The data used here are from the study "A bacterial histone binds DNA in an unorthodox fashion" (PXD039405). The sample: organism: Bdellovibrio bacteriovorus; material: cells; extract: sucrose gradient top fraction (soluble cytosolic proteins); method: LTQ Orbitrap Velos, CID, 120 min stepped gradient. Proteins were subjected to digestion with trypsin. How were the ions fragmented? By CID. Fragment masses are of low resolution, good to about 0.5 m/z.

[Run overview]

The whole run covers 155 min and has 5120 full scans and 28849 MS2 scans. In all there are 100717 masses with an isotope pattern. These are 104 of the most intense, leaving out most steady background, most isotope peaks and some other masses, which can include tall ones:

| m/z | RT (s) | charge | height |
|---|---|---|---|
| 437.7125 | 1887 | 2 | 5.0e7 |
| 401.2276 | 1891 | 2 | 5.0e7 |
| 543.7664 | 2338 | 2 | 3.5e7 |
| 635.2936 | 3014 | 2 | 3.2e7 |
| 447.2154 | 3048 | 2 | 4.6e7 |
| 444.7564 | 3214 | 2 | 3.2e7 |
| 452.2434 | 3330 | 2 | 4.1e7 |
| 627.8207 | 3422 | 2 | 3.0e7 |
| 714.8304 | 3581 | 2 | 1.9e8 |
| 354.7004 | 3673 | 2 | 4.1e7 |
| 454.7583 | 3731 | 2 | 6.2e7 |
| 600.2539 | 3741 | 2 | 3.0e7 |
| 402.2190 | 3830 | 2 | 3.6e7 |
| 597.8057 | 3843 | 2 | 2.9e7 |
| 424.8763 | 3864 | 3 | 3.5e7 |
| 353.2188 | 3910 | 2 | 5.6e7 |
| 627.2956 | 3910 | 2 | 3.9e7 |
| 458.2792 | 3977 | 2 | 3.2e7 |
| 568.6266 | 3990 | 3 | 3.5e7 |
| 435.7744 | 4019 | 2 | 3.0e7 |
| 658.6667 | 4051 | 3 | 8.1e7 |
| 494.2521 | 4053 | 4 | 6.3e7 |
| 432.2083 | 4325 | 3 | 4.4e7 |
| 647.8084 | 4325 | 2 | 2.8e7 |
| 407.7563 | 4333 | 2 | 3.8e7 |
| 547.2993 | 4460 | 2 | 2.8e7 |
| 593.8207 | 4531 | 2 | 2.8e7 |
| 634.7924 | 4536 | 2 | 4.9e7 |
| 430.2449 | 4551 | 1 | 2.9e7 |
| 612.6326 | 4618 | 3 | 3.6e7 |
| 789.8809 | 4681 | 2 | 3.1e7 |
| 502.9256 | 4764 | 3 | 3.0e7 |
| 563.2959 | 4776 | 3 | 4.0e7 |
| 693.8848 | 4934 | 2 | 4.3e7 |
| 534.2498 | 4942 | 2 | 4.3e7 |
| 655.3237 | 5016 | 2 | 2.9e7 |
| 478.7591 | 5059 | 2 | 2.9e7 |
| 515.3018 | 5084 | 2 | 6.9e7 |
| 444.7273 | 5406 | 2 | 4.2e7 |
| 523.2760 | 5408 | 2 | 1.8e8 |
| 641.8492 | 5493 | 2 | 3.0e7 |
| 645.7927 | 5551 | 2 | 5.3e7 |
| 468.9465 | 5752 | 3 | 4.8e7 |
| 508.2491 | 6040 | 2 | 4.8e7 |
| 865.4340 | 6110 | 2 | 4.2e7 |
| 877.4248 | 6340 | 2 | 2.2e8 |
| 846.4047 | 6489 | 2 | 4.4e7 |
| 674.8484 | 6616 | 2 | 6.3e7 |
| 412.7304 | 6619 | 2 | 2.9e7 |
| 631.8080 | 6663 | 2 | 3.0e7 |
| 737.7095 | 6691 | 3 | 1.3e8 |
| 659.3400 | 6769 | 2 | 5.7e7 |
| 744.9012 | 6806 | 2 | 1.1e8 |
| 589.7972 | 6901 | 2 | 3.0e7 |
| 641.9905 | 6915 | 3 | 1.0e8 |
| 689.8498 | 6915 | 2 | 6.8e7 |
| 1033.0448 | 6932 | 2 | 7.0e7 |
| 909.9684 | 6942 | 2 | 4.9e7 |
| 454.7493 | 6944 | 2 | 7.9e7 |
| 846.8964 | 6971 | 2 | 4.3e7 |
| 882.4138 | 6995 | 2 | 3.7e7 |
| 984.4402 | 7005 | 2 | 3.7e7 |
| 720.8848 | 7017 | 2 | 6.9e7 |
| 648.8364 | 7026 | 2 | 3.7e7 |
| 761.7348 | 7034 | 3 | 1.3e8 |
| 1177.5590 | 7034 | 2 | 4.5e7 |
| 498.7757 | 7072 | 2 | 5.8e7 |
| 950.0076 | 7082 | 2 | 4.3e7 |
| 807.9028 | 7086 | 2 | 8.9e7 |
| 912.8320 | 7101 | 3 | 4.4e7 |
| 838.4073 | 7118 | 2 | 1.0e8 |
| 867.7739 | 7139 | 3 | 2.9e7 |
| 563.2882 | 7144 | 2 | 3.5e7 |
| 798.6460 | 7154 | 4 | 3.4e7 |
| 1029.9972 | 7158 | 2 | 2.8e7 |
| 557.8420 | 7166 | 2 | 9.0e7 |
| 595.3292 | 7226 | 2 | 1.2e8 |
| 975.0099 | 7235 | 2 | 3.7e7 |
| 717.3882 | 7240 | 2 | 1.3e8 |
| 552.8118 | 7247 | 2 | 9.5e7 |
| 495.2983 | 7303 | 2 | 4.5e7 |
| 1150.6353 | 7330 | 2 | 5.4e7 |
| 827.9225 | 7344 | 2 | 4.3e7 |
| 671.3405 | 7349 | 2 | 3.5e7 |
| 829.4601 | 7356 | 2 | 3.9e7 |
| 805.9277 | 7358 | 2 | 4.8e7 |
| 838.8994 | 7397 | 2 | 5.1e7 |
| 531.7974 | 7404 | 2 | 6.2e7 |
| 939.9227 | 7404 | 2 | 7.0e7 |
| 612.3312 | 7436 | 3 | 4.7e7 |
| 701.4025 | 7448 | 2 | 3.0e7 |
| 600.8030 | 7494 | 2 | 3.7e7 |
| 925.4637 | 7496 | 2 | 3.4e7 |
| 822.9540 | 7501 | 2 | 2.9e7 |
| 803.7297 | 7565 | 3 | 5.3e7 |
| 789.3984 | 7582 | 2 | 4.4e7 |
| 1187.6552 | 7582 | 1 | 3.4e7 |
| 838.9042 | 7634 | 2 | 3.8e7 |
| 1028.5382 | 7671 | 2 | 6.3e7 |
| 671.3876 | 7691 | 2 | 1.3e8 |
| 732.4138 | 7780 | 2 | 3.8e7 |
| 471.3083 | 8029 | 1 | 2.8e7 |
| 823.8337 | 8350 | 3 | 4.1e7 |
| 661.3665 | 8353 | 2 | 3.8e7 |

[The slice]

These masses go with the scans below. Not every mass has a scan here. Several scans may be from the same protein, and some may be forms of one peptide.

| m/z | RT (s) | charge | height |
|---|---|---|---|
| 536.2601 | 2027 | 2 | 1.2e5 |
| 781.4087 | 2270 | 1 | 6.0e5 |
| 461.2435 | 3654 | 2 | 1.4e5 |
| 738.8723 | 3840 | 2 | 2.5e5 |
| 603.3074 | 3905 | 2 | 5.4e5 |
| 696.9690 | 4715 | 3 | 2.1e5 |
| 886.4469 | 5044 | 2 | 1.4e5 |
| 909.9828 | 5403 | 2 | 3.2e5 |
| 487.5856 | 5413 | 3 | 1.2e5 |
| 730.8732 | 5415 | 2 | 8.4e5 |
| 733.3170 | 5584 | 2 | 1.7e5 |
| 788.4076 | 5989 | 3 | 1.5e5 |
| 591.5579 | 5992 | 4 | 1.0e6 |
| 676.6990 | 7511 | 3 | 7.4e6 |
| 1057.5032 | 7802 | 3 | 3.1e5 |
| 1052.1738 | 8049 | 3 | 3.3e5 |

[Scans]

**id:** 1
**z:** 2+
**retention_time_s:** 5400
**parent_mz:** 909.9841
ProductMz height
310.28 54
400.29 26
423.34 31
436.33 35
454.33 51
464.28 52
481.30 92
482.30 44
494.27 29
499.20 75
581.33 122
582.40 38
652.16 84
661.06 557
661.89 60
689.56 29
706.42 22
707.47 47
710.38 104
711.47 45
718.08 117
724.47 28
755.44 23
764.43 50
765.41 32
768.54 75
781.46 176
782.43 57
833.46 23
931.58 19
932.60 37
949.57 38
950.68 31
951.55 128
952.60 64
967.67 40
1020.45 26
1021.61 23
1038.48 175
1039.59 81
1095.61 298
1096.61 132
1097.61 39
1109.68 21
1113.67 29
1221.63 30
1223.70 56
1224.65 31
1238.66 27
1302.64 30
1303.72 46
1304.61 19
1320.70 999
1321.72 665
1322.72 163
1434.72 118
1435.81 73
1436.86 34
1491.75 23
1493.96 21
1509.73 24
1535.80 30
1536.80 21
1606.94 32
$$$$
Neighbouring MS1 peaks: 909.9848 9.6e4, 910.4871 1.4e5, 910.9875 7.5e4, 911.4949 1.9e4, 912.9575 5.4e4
Peaks accounted for:
310.28	y(2)
423.34	y(3)
481.30	b(5)-H2O
494.27	y(4)
499.20	b(5)
581.33	y(5)
582.40	y(5) isotope
661.06	y(13) 2+
706.42	b(7)-H2O
707.47	b(7)-NH3
710.38	y(6)
711.47	y(6) isotope
718.08	y(14) 2+
724.47	b(7)
768.54	y(15) 2+
781.46	y(7) or b(8)
949.57	b(10)-H2O
951.55	y(9)
952.60	y(9) isotope
967.67	b(10)
1038.48	y(10) or b(11)
1095.61	y(11)
1096.61	y(11) isotope
1109.68	b(12)
1221.63	b(13)-NH3
1223.70	y(12)
1224.65	y(12) isotope
1238.66	b(13)
1302.64	y(13)-H2O
1303.72	y(13)-NH3
1304.61	y(13)-NH3 isotope
1320.70	y(13)
1321.72	y(13) isotope
1434.72	y(14)
1435.81	y(14) isotope
1491.75	b(16)-H2O
1509.73	b(16)
1535.80	y(15)
1536.80	y(15) isotope
1606.94	y(16)
Best match: LVATNPQGSVAAESAIYK (prob. 99%)
From: FecR protein domain-containing protein (Bd1118, Q6MNW2)

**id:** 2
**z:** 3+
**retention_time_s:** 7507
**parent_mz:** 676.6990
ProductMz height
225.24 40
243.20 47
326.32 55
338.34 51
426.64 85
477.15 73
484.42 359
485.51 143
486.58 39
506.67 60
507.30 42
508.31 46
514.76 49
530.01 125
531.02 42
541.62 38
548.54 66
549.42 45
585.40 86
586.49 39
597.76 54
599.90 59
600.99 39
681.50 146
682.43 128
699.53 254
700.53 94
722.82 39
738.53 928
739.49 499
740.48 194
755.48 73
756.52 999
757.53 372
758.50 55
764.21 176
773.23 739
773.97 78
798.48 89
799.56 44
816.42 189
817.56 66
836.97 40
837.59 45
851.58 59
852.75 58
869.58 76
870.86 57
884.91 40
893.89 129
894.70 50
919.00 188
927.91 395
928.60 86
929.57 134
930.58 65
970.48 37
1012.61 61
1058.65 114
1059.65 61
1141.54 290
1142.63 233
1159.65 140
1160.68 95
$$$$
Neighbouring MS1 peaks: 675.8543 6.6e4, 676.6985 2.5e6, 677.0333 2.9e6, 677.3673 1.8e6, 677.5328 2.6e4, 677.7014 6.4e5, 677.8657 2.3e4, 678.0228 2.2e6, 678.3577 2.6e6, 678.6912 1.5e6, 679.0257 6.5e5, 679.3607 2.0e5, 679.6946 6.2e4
Peaks accounted for:
225.24	b(2)
338.34	b(3)
484.42	y(4)
485.51	y(4) isotope
530.01	b(9) 2+
585.40	y(5)
586.49	y(5) isotope
681.50	y(6)-H2O
699.53	y(6)
700.53	y(6) isotope
738.53	y(7)-H2O
739.49	y(7)-H2O isotope
756.52	y(7)
757.53	y(7) isotope
764.21	b(14)-H2O 2+ or y(14) 2+
773.23	b(14) 2+
798.48	b(7)-H2O
799.56	b(7)-H2O isotope
816.42	b(7)
817.56	b(7) isotope
851.58	y(8)-H2O
869.58	y(8)
927.91	b(17) 2+
929.57	b(8)
930.58	b(8) isotope
1058.65	b(9)
1059.65	b(9) isotope
1141.54	b(10)-H2O
1142.63	b(10)-H2O isotope
1159.65	b(10)
1160.68	b(10) isotope
Best match: SHIYDSILETIGNTPIVR (prob. 99%)
From: Cystathionine beta-synthase (Bd3796, Q6MGX3)

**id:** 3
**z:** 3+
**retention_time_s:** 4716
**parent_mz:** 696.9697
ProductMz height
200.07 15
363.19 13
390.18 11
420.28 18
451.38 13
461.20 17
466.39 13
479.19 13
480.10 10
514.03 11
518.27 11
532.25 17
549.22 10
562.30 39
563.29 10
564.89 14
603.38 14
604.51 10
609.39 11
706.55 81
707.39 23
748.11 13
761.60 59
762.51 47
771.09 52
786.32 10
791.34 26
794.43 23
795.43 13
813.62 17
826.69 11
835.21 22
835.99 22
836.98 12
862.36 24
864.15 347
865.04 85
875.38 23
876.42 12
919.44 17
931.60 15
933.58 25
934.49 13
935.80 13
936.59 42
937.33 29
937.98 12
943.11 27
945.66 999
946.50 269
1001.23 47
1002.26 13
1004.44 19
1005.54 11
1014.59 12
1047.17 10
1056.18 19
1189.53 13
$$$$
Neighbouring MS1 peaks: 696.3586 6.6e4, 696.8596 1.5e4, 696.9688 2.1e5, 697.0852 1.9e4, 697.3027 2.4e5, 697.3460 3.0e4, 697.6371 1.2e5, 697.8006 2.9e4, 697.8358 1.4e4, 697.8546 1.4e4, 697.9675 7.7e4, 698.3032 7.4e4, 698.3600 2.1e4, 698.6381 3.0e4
Peaks accounted for:
706.55	y(12) 2+
771.09	y(13) 2+
835.21	y(14) 2+
864.15	y(15) 2+
945.66	y(16) 2+
Best match: AQYGEEPWNHDDLSNDAK (prob. 99%)
From: Poly(A) polymerase (pcnB, Q6MHS6)

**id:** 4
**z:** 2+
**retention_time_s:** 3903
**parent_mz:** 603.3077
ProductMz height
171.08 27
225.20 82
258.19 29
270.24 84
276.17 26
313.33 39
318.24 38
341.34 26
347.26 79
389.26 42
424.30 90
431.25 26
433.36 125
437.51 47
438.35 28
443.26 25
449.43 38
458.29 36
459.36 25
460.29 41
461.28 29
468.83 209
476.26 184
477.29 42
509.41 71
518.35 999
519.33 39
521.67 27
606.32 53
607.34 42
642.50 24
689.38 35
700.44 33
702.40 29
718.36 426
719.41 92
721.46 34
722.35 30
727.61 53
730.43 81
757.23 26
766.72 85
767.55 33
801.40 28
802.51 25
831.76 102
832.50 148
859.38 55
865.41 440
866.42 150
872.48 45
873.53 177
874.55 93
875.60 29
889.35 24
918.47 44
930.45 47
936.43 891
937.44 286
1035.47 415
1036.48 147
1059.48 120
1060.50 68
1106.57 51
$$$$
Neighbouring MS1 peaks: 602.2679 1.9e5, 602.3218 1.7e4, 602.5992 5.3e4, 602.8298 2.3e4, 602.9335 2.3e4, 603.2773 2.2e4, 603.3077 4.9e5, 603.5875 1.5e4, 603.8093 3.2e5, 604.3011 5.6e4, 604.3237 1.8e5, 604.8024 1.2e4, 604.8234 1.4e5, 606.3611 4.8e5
Peaks accounted for:
171.08	b(2)
258.19	y(2)-H2O
270.24	b(3)
276.17	y(2)
313.33	a(4)
341.34	b(4)
347.26	y(3)
424.30	y(7)-H2O 2+
433.36	y(7) 2+
458.29	y(4)-H2O
468.83	y(8) 2+
476.26	y(4)
477.29	y(4) isotope
518.35	y(9) 2+
700.44	y(6)-H2O
702.40	a(7)
718.36	y(6)
719.41	y(6) isotope
730.43	b(7)
859.38	b(8)
865.41	y(7)
866.42	y(7) isotope
918.47	y(8)-H2O
930.45	b(9)
936.43	y(8)
937.44	y(8) isotope
1035.47	y(9)
1036.48	y(9) isotope
1059.48	b(10)
1060.50	b(10) isotope
1106.57	y(10)
Best match: VAVAM(ox)IEEAEK (prob. 99%)
From: Cystathionine beta-synthase (Bd3796, Q6MGX3)

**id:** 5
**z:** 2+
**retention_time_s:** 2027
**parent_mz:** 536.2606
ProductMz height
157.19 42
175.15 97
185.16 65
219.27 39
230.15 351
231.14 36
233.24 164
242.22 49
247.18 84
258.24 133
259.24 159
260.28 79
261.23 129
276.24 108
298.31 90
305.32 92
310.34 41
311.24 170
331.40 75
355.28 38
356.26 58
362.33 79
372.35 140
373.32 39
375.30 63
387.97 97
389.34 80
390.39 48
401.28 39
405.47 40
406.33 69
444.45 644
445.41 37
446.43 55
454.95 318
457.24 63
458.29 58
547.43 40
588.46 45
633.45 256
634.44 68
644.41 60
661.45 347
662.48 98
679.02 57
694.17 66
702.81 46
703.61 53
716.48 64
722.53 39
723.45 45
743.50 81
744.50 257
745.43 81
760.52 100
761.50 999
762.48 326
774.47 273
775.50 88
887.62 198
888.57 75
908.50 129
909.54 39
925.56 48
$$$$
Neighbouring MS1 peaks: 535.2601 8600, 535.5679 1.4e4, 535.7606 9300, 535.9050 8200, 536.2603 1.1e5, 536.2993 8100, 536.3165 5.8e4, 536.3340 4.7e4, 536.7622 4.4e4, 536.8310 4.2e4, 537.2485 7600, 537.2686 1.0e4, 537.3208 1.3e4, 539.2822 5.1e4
Peaks accounted for:
242.22	y(2)-H2O
311.24	b(2)
331.40	y(3)
372.35	y(7)-H2O 2+
454.95	y(8) 2+
633.45	y(6)
634.44	y(6) isotope
723.45	b(6)-H2O
743.50	y(7)-H2O
744.50	y(7)-NH3
745.43	y(7)-NH3 isotope
761.50	y(7)
762.48	y(7) isotope
908.50	y(8)
909.54	y(8) isotope
925.56	b(8)
Best match: YM(ox)QNSTALK (prob. 99%)
From: FecR protein domain-containing protein (Bd1118, Q6MNW2)

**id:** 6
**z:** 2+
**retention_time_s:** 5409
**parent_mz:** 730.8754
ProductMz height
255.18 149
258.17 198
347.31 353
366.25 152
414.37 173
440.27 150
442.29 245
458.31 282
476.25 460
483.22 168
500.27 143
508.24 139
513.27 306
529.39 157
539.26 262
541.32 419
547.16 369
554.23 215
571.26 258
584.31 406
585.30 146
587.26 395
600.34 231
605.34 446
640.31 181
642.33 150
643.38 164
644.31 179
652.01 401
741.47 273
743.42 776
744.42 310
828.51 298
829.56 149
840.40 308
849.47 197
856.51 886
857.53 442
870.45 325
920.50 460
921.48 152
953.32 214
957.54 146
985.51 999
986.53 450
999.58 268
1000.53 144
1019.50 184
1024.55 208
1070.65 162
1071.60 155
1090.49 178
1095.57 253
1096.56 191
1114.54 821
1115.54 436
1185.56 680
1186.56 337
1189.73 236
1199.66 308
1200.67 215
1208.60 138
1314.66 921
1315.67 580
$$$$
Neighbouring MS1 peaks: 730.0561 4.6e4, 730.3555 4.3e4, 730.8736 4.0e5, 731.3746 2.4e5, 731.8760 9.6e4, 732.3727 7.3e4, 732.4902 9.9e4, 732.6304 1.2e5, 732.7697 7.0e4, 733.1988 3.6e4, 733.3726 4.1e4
Relative to scan 4, this peptide measures about 255.14 Da heavier. The peaks in common include scan 4's y(3) and y(4). Moved by the same mass: scan 4's b(7) to 985.51 (b(9) here), b(8) to 1114.54 (b(10) here), b(9) to 1185.56 (b(11) here), b(10) to 1314.66 (b(12) here).
Peaks accounted for:
255.18	b(2)-NH3
258.17	y(2)-H2O
347.31	y(3)
442.29	b(4)
458.31	y(4)-H2O
476.25	y(4)
541.32	b(5)
605.34	y(5)
743.42	b(7)
744.42	b(7) isotope
828.51	a(8)
849.47	y(7)
856.51	b(8)
857.53	b(8) isotope
920.50	y(8)
921.48	y(8) isotope
957.54	a(9)
985.51	b(9)
986.53	b(9) isotope
1019.50	y(9)
1090.49	y(10)
1114.54	b(10)
1115.54	b(10) isotope
1185.56	b(11)
1186.56	b(11) isotope
1189.73	y(11)
1314.66	b(12)
1315.67	b(12) isotope
Best match: DRVAVAMIEEAEK (prob. 99%)
From: Cystathionine beta-synthase (Bd3796, Q6MGX3)

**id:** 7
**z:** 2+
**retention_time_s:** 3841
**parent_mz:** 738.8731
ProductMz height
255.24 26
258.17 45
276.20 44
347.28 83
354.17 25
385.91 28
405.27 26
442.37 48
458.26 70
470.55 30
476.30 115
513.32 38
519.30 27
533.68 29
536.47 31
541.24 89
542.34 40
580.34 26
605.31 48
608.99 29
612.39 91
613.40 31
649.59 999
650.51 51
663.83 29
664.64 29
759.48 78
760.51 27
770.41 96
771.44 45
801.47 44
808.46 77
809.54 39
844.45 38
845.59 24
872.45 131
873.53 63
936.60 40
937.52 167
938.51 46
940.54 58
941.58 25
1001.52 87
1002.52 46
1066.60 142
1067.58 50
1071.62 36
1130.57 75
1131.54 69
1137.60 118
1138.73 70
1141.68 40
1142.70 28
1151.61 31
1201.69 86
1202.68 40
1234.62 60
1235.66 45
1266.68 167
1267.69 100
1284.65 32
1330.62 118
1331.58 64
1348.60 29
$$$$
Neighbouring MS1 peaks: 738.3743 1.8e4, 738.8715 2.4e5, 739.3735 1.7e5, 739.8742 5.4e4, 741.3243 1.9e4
Relative to scan 6, the neutral mass is about 16.00 Da heavier. Recurring here: that scan's b(4), b(5), y(3), y(4) and y(5). Moved by the same mass: that scan's b(7) to 759.48, b(8) to 872.45, b(9) to 1001.52, b(10) to 1130.57, b(11) to 1201.69.
Peaks accounted for:
255.24	b(2)-NH3
258.17	y(2)-H2O
276.20	y(2)
347.28	y(3)
354.17	b(3)-NH3
442.37	b(4)
458.26	y(4)-H2O
476.30	y(4)
513.32	a(5)
541.24	b(5)
542.34	b(5) isotope
605.31	y(5)
612.39	b(6)
613.40	b(6) isotope
759.48	b(7)
760.51	b(7) isotope
844.45	a(8)
872.45	b(8)
873.53	b(8) isotope
936.60	y(8)
1001.52	b(9)
1002.52	b(9) isotope
1130.57	b(10)
1201.69	b(11)
1202.68	b(11) isotope
1330.62	b(12)
1331.58	b(12) isotope
Best match: DRVAVAM(ox)IEEAEK (prob. 99%)
From: Cystathionine beta-synthase (Bd3796, Q6MGX3)

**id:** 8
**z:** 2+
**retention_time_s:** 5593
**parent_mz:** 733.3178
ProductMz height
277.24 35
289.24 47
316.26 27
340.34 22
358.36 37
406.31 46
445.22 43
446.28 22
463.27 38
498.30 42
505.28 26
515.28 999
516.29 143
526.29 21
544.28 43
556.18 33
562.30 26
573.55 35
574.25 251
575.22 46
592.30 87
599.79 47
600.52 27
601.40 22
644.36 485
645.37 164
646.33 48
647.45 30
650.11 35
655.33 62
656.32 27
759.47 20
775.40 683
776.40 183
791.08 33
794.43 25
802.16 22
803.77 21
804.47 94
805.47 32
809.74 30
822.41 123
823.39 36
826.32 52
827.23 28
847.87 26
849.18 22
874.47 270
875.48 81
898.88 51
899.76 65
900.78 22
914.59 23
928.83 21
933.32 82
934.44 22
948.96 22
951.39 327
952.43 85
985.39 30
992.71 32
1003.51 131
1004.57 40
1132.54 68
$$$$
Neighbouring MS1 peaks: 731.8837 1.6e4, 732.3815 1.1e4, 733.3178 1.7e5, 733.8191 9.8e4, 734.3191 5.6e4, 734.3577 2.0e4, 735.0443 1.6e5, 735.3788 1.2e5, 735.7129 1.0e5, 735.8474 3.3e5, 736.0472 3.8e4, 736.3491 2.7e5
Peaks accounted for:
289.24	y(2)
316.26	b(3)-H2O
445.22	b(4)-H2O
463.27	b(4)
498.30	y(4)-NH3
515.28	y(4)
516.29	y(4) isotope
574.25	b(5)-H2O
575.22	b(5)-H2O isotope
592.30	b(5)
644.36	y(5)
645.37	y(5) isotope
775.40	y(6)
776.40	y(6) isotope
794.43	a(7)
804.47	b(7)-H2O
805.47	b(7)-H2O isotope
822.41	b(7)
823.39	b(7) isotope
874.47	y(7)
875.48	y(7) isotope
933.32	b(8)-H2O
934.44	b(8)-H2O isotope
951.39	b(8)
952.43	b(8) isotope
1003.51	y(8)
1004.57	y(8) isotope
1132.54	y(9)
Best match: EGFEEVMEPENR (prob. 99%)
From: Flagellar protein FliL (fliL, Q6MNZ6)

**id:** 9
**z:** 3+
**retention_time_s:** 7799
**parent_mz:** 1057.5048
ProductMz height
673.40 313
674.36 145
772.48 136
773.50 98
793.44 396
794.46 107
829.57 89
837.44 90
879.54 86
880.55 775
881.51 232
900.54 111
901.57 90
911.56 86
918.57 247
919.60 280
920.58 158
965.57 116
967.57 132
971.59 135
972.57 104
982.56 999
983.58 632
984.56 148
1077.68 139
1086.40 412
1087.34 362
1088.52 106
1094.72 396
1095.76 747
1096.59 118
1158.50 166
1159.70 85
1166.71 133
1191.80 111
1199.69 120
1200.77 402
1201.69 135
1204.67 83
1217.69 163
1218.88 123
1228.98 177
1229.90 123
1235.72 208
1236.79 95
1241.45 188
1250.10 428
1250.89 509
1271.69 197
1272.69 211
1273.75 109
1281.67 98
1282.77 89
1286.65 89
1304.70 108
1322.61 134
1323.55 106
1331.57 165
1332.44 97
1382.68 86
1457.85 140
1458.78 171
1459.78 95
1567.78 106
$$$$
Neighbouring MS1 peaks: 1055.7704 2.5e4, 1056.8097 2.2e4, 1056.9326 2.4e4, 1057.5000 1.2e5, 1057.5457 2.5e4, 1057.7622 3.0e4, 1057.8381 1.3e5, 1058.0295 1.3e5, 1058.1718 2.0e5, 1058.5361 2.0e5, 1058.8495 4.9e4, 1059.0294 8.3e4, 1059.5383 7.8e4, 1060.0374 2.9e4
Peaks accounted for:
673.40	y(5)
674.36	y(5) isotope
772.48	y(6)
965.57	y(8)-NH3
982.56	y(8)
983.58	y(8) isotope
1166.71	y(10)
1250.10	b(23) 2+
1271.69	b(11)
1281.67	y(11)
1282.77	y(11) isotope
1382.68	y(12)
1457.85	b(13)
Best match: ITEEDVDRELASVSDETDLAPLVYTM(ox)DK (prob. 90%)
From: Flagellar protein FliL (fliL, Q6MNZ6)

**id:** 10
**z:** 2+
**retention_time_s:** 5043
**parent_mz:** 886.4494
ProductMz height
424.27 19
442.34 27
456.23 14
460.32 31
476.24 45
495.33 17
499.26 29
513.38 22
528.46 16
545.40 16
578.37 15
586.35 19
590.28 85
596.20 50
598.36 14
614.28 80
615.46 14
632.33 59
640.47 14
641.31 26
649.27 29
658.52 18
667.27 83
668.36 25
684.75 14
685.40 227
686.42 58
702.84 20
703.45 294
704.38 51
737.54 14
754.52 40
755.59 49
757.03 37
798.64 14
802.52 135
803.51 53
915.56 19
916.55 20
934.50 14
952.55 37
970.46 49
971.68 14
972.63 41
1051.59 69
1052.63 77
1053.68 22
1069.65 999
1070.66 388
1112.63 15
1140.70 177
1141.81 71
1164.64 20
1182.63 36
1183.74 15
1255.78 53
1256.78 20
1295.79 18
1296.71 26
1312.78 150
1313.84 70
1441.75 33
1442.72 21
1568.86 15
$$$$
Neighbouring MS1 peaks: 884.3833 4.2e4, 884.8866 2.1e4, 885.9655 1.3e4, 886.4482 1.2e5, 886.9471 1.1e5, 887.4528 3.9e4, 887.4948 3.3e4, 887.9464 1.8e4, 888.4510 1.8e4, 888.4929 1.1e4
Peaks accounted for:
442.34	b(5)-H2O
460.32	b(5)
476.24	y(5)
499.26	b(6)-H2O
590.28	y(6)
614.28	b(7)-H2O
615.46	b(7)-H2O isotope
632.33	b(7)
685.40	b(8)-H2O or y(7)-H2O
703.45	y(7) or b(8)
757.03	y(16) 2+
802.52	y(8)
803.51	y(8) isotope
952.55	b(11)-H2O
970.46	b(11)
972.63	y(10)
1052.63	y(11)-NH3
1053.68	y(11)-NH3 isotope
1069.65	y(11)
1070.66	y(11) isotope
1140.70	y(12)
1141.81	y(12) isotope
1164.64	b(13)-H2O
1182.63	b(13)
1183.74	b(13) isotope
1255.78	y(13)
1256.78	y(13) isotope
1296.71	b(14)
1312.78	y(14)
1313.84	y(14) isotope
1441.75	y(15)
1442.72	y(15) isotope
1568.86	b(17)
Best match: TGTAEGDAPGLVLNSANGK (prob. 99%)
From: FecR protein domain-containing protein (Bd1118, Q6MNW2)

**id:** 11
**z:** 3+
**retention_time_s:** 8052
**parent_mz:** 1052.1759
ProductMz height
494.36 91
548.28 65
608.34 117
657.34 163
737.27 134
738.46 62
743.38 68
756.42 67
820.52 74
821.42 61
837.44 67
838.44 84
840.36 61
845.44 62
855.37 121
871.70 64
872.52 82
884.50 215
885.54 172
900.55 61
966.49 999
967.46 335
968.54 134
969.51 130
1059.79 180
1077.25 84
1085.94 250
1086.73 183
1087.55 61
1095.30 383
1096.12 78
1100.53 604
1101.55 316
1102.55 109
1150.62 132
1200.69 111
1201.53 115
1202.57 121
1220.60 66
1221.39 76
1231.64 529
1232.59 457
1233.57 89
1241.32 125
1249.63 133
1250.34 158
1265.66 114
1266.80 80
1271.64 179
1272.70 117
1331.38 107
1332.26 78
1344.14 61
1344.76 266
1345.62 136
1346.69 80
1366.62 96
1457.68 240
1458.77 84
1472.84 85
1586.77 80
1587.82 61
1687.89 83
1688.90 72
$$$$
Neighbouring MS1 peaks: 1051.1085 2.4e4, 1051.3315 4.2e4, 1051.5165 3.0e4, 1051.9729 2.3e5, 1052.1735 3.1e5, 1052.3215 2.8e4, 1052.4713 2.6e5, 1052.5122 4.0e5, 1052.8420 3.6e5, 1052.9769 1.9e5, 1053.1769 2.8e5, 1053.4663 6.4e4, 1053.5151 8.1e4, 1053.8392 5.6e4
Compared with scan 9, the neutral mass is about 15.99 Da lighter. The peaks in common include that scan's b(11), b(13) and b(23) 2+. Shifted by that mass: scan 9's y(5) to 657.34, y(6) to 756.42, y(8) to 966.49, y(10) to 1150.62, y(11) to 1265.66.
Peaks accounted for:
494.36	y(4)
657.34	y(5)
756.42	y(6)
840.36	y(15)-H2O 2+
966.49	y(8)
967.46	y(8) isotope
1059.79	b(19) 2+
1085.94	b(20)-H2O 2+
1095.30	b(20) 2+
1150.62	y(10)
1249.63	b(23) 2+
1265.66	y(11)
1266.80	y(11) isotope
1271.64	b(11)
1272.70	b(11) isotope
1331.38	b(24) 2+
1366.62	y(12)
1457.68	b(13)
1458.77	b(13) isotope
Best match: ITEEDVDRELASVSDETDLAPLVYTMDK (prob. 90%)
From: Flagellar protein FliL (fliL, Q6MNZ6)

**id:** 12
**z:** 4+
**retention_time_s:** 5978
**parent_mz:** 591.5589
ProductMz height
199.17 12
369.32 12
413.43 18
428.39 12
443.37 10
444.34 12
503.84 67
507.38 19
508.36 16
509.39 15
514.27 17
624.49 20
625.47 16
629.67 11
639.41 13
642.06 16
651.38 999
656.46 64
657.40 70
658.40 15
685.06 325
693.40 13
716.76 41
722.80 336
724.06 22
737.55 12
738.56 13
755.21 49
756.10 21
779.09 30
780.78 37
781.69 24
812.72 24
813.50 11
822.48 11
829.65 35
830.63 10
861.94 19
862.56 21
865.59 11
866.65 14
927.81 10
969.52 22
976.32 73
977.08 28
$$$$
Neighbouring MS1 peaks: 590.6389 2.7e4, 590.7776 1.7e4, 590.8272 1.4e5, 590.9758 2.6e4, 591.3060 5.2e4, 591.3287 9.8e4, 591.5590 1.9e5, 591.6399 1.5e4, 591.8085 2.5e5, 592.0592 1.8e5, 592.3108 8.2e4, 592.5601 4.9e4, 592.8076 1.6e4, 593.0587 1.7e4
Peaks accounted for:
503.84	y(13) 3+
651.38	y(17) 3+
685.06	y(18) 3+
722.80	y(19) 3+
755.21	y(13) 2+
812.72	y(14) 2+
976.32	y(17) 2+
Best match: VVITPMVDPEHPLSHYSVSQK (prob. 90%)
From: Cystathionine beta-synthase (Bd3796, Q6MGX3)

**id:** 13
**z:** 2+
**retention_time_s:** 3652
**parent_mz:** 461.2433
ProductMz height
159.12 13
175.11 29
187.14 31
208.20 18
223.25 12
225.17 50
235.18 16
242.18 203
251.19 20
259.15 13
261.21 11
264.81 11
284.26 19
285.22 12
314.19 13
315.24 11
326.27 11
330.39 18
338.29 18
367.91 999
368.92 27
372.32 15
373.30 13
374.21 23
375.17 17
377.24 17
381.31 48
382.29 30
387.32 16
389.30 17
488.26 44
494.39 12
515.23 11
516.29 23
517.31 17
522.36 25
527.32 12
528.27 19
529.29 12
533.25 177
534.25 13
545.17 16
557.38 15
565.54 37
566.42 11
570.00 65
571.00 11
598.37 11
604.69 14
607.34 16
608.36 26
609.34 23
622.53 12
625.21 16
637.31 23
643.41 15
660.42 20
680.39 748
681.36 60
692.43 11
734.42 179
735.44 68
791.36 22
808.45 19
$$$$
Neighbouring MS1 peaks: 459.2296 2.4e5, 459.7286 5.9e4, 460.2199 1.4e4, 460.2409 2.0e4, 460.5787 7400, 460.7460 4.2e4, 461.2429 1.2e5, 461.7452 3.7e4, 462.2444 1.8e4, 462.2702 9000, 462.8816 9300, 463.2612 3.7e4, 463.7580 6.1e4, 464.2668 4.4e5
Peaks accounted for:
175.11	y(1)
225.17	b(2)-NH3
242.18	b(2)
488.26	b(4)
516.29	y(5)-NH3
533.25	y(5)
534.25	y(5) isotope
680.39	y(6)
681.36	y(6) isotope
791.36	y(7)-NH3
Best match: IQFVGSDR (prob. 99%)
From: FecR protein domain-containing protein (Bd1118, Q6MNW2)

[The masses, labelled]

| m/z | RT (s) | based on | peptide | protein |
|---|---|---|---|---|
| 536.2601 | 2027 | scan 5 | YM(ox)QNSTALK | FecR protein domain-containing protein (Q6MNW2) |
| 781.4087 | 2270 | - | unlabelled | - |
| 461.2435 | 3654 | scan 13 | IQFVGSDR | FecR protein domain-containing protein (Q6MNW2) |
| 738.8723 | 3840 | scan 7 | DRVAVAM(ox)IEEAEK | Cystathionine beta-synthase (Q6MGX3) |
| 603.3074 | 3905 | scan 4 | VAVAM(ox)IEEAEK | Cystathionine beta-synthase (Q6MGX3) |
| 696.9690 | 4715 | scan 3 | AQYGEEPWNHDDLSNDAK | pcnB |
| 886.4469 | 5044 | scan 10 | TGTAEGDAPGLVLNSANGK | FecR protein domain-containing protein (Q6MNW2) |
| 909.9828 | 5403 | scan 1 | LVATNPQGSVAAESAIYK | FecR protein domain-containing protein (Q6MNW2) |
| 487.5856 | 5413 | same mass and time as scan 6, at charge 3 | DRVAVAMIEEAEK | Cystathionine beta-synthase (Q6MGX3) |
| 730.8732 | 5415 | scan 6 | DRVAVAMIEEAEK | Cystathionine beta-synthase (Q6MGX3) |
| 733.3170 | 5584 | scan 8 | EGFEEVMEPENR | fliL |
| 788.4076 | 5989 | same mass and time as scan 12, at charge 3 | VVITPMVDPEHPLSHYSVSQK | Cystathionine beta-synthase (Q6MGX3) |
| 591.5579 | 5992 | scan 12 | VVITPMVDPEHPLSHYSVSQK | Cystathionine beta-synthase (Q6MGX3) |
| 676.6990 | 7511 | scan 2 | SHIYDSILETIGNTPIVR | Cystathionine beta-synthase (Q6MGX3) |
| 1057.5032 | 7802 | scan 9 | ITEEDVDRELASVSDETDLAPLVYTM(ox)DK | fliL |
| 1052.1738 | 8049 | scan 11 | ITEEDVDRELASVSDETDLAPLVYTMDK | fliL |

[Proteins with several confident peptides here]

- Scans 1, 5, 10 and 13: 4 peptides of FecR protein domain-containing protein (Bd1118, Q6MNW2). These scans cover residues 87-94, 128-146, 262-279 and 547-555 of its 603 residues.
- Scans 2, 4, 6, 7 and 12: 4 peptides of Cystathionine beta-synthase (Bd3796, Q6MGX3). These scans cover residues 2-19, 46-58 and 114-134 of its 348 residues.
- Scans 8, 9 and 11: 2 peptides of Flagellar protein FliL (fliL, Q6MNZ6). These scans cover residues 49-76 and 101-112 of its 168 residues.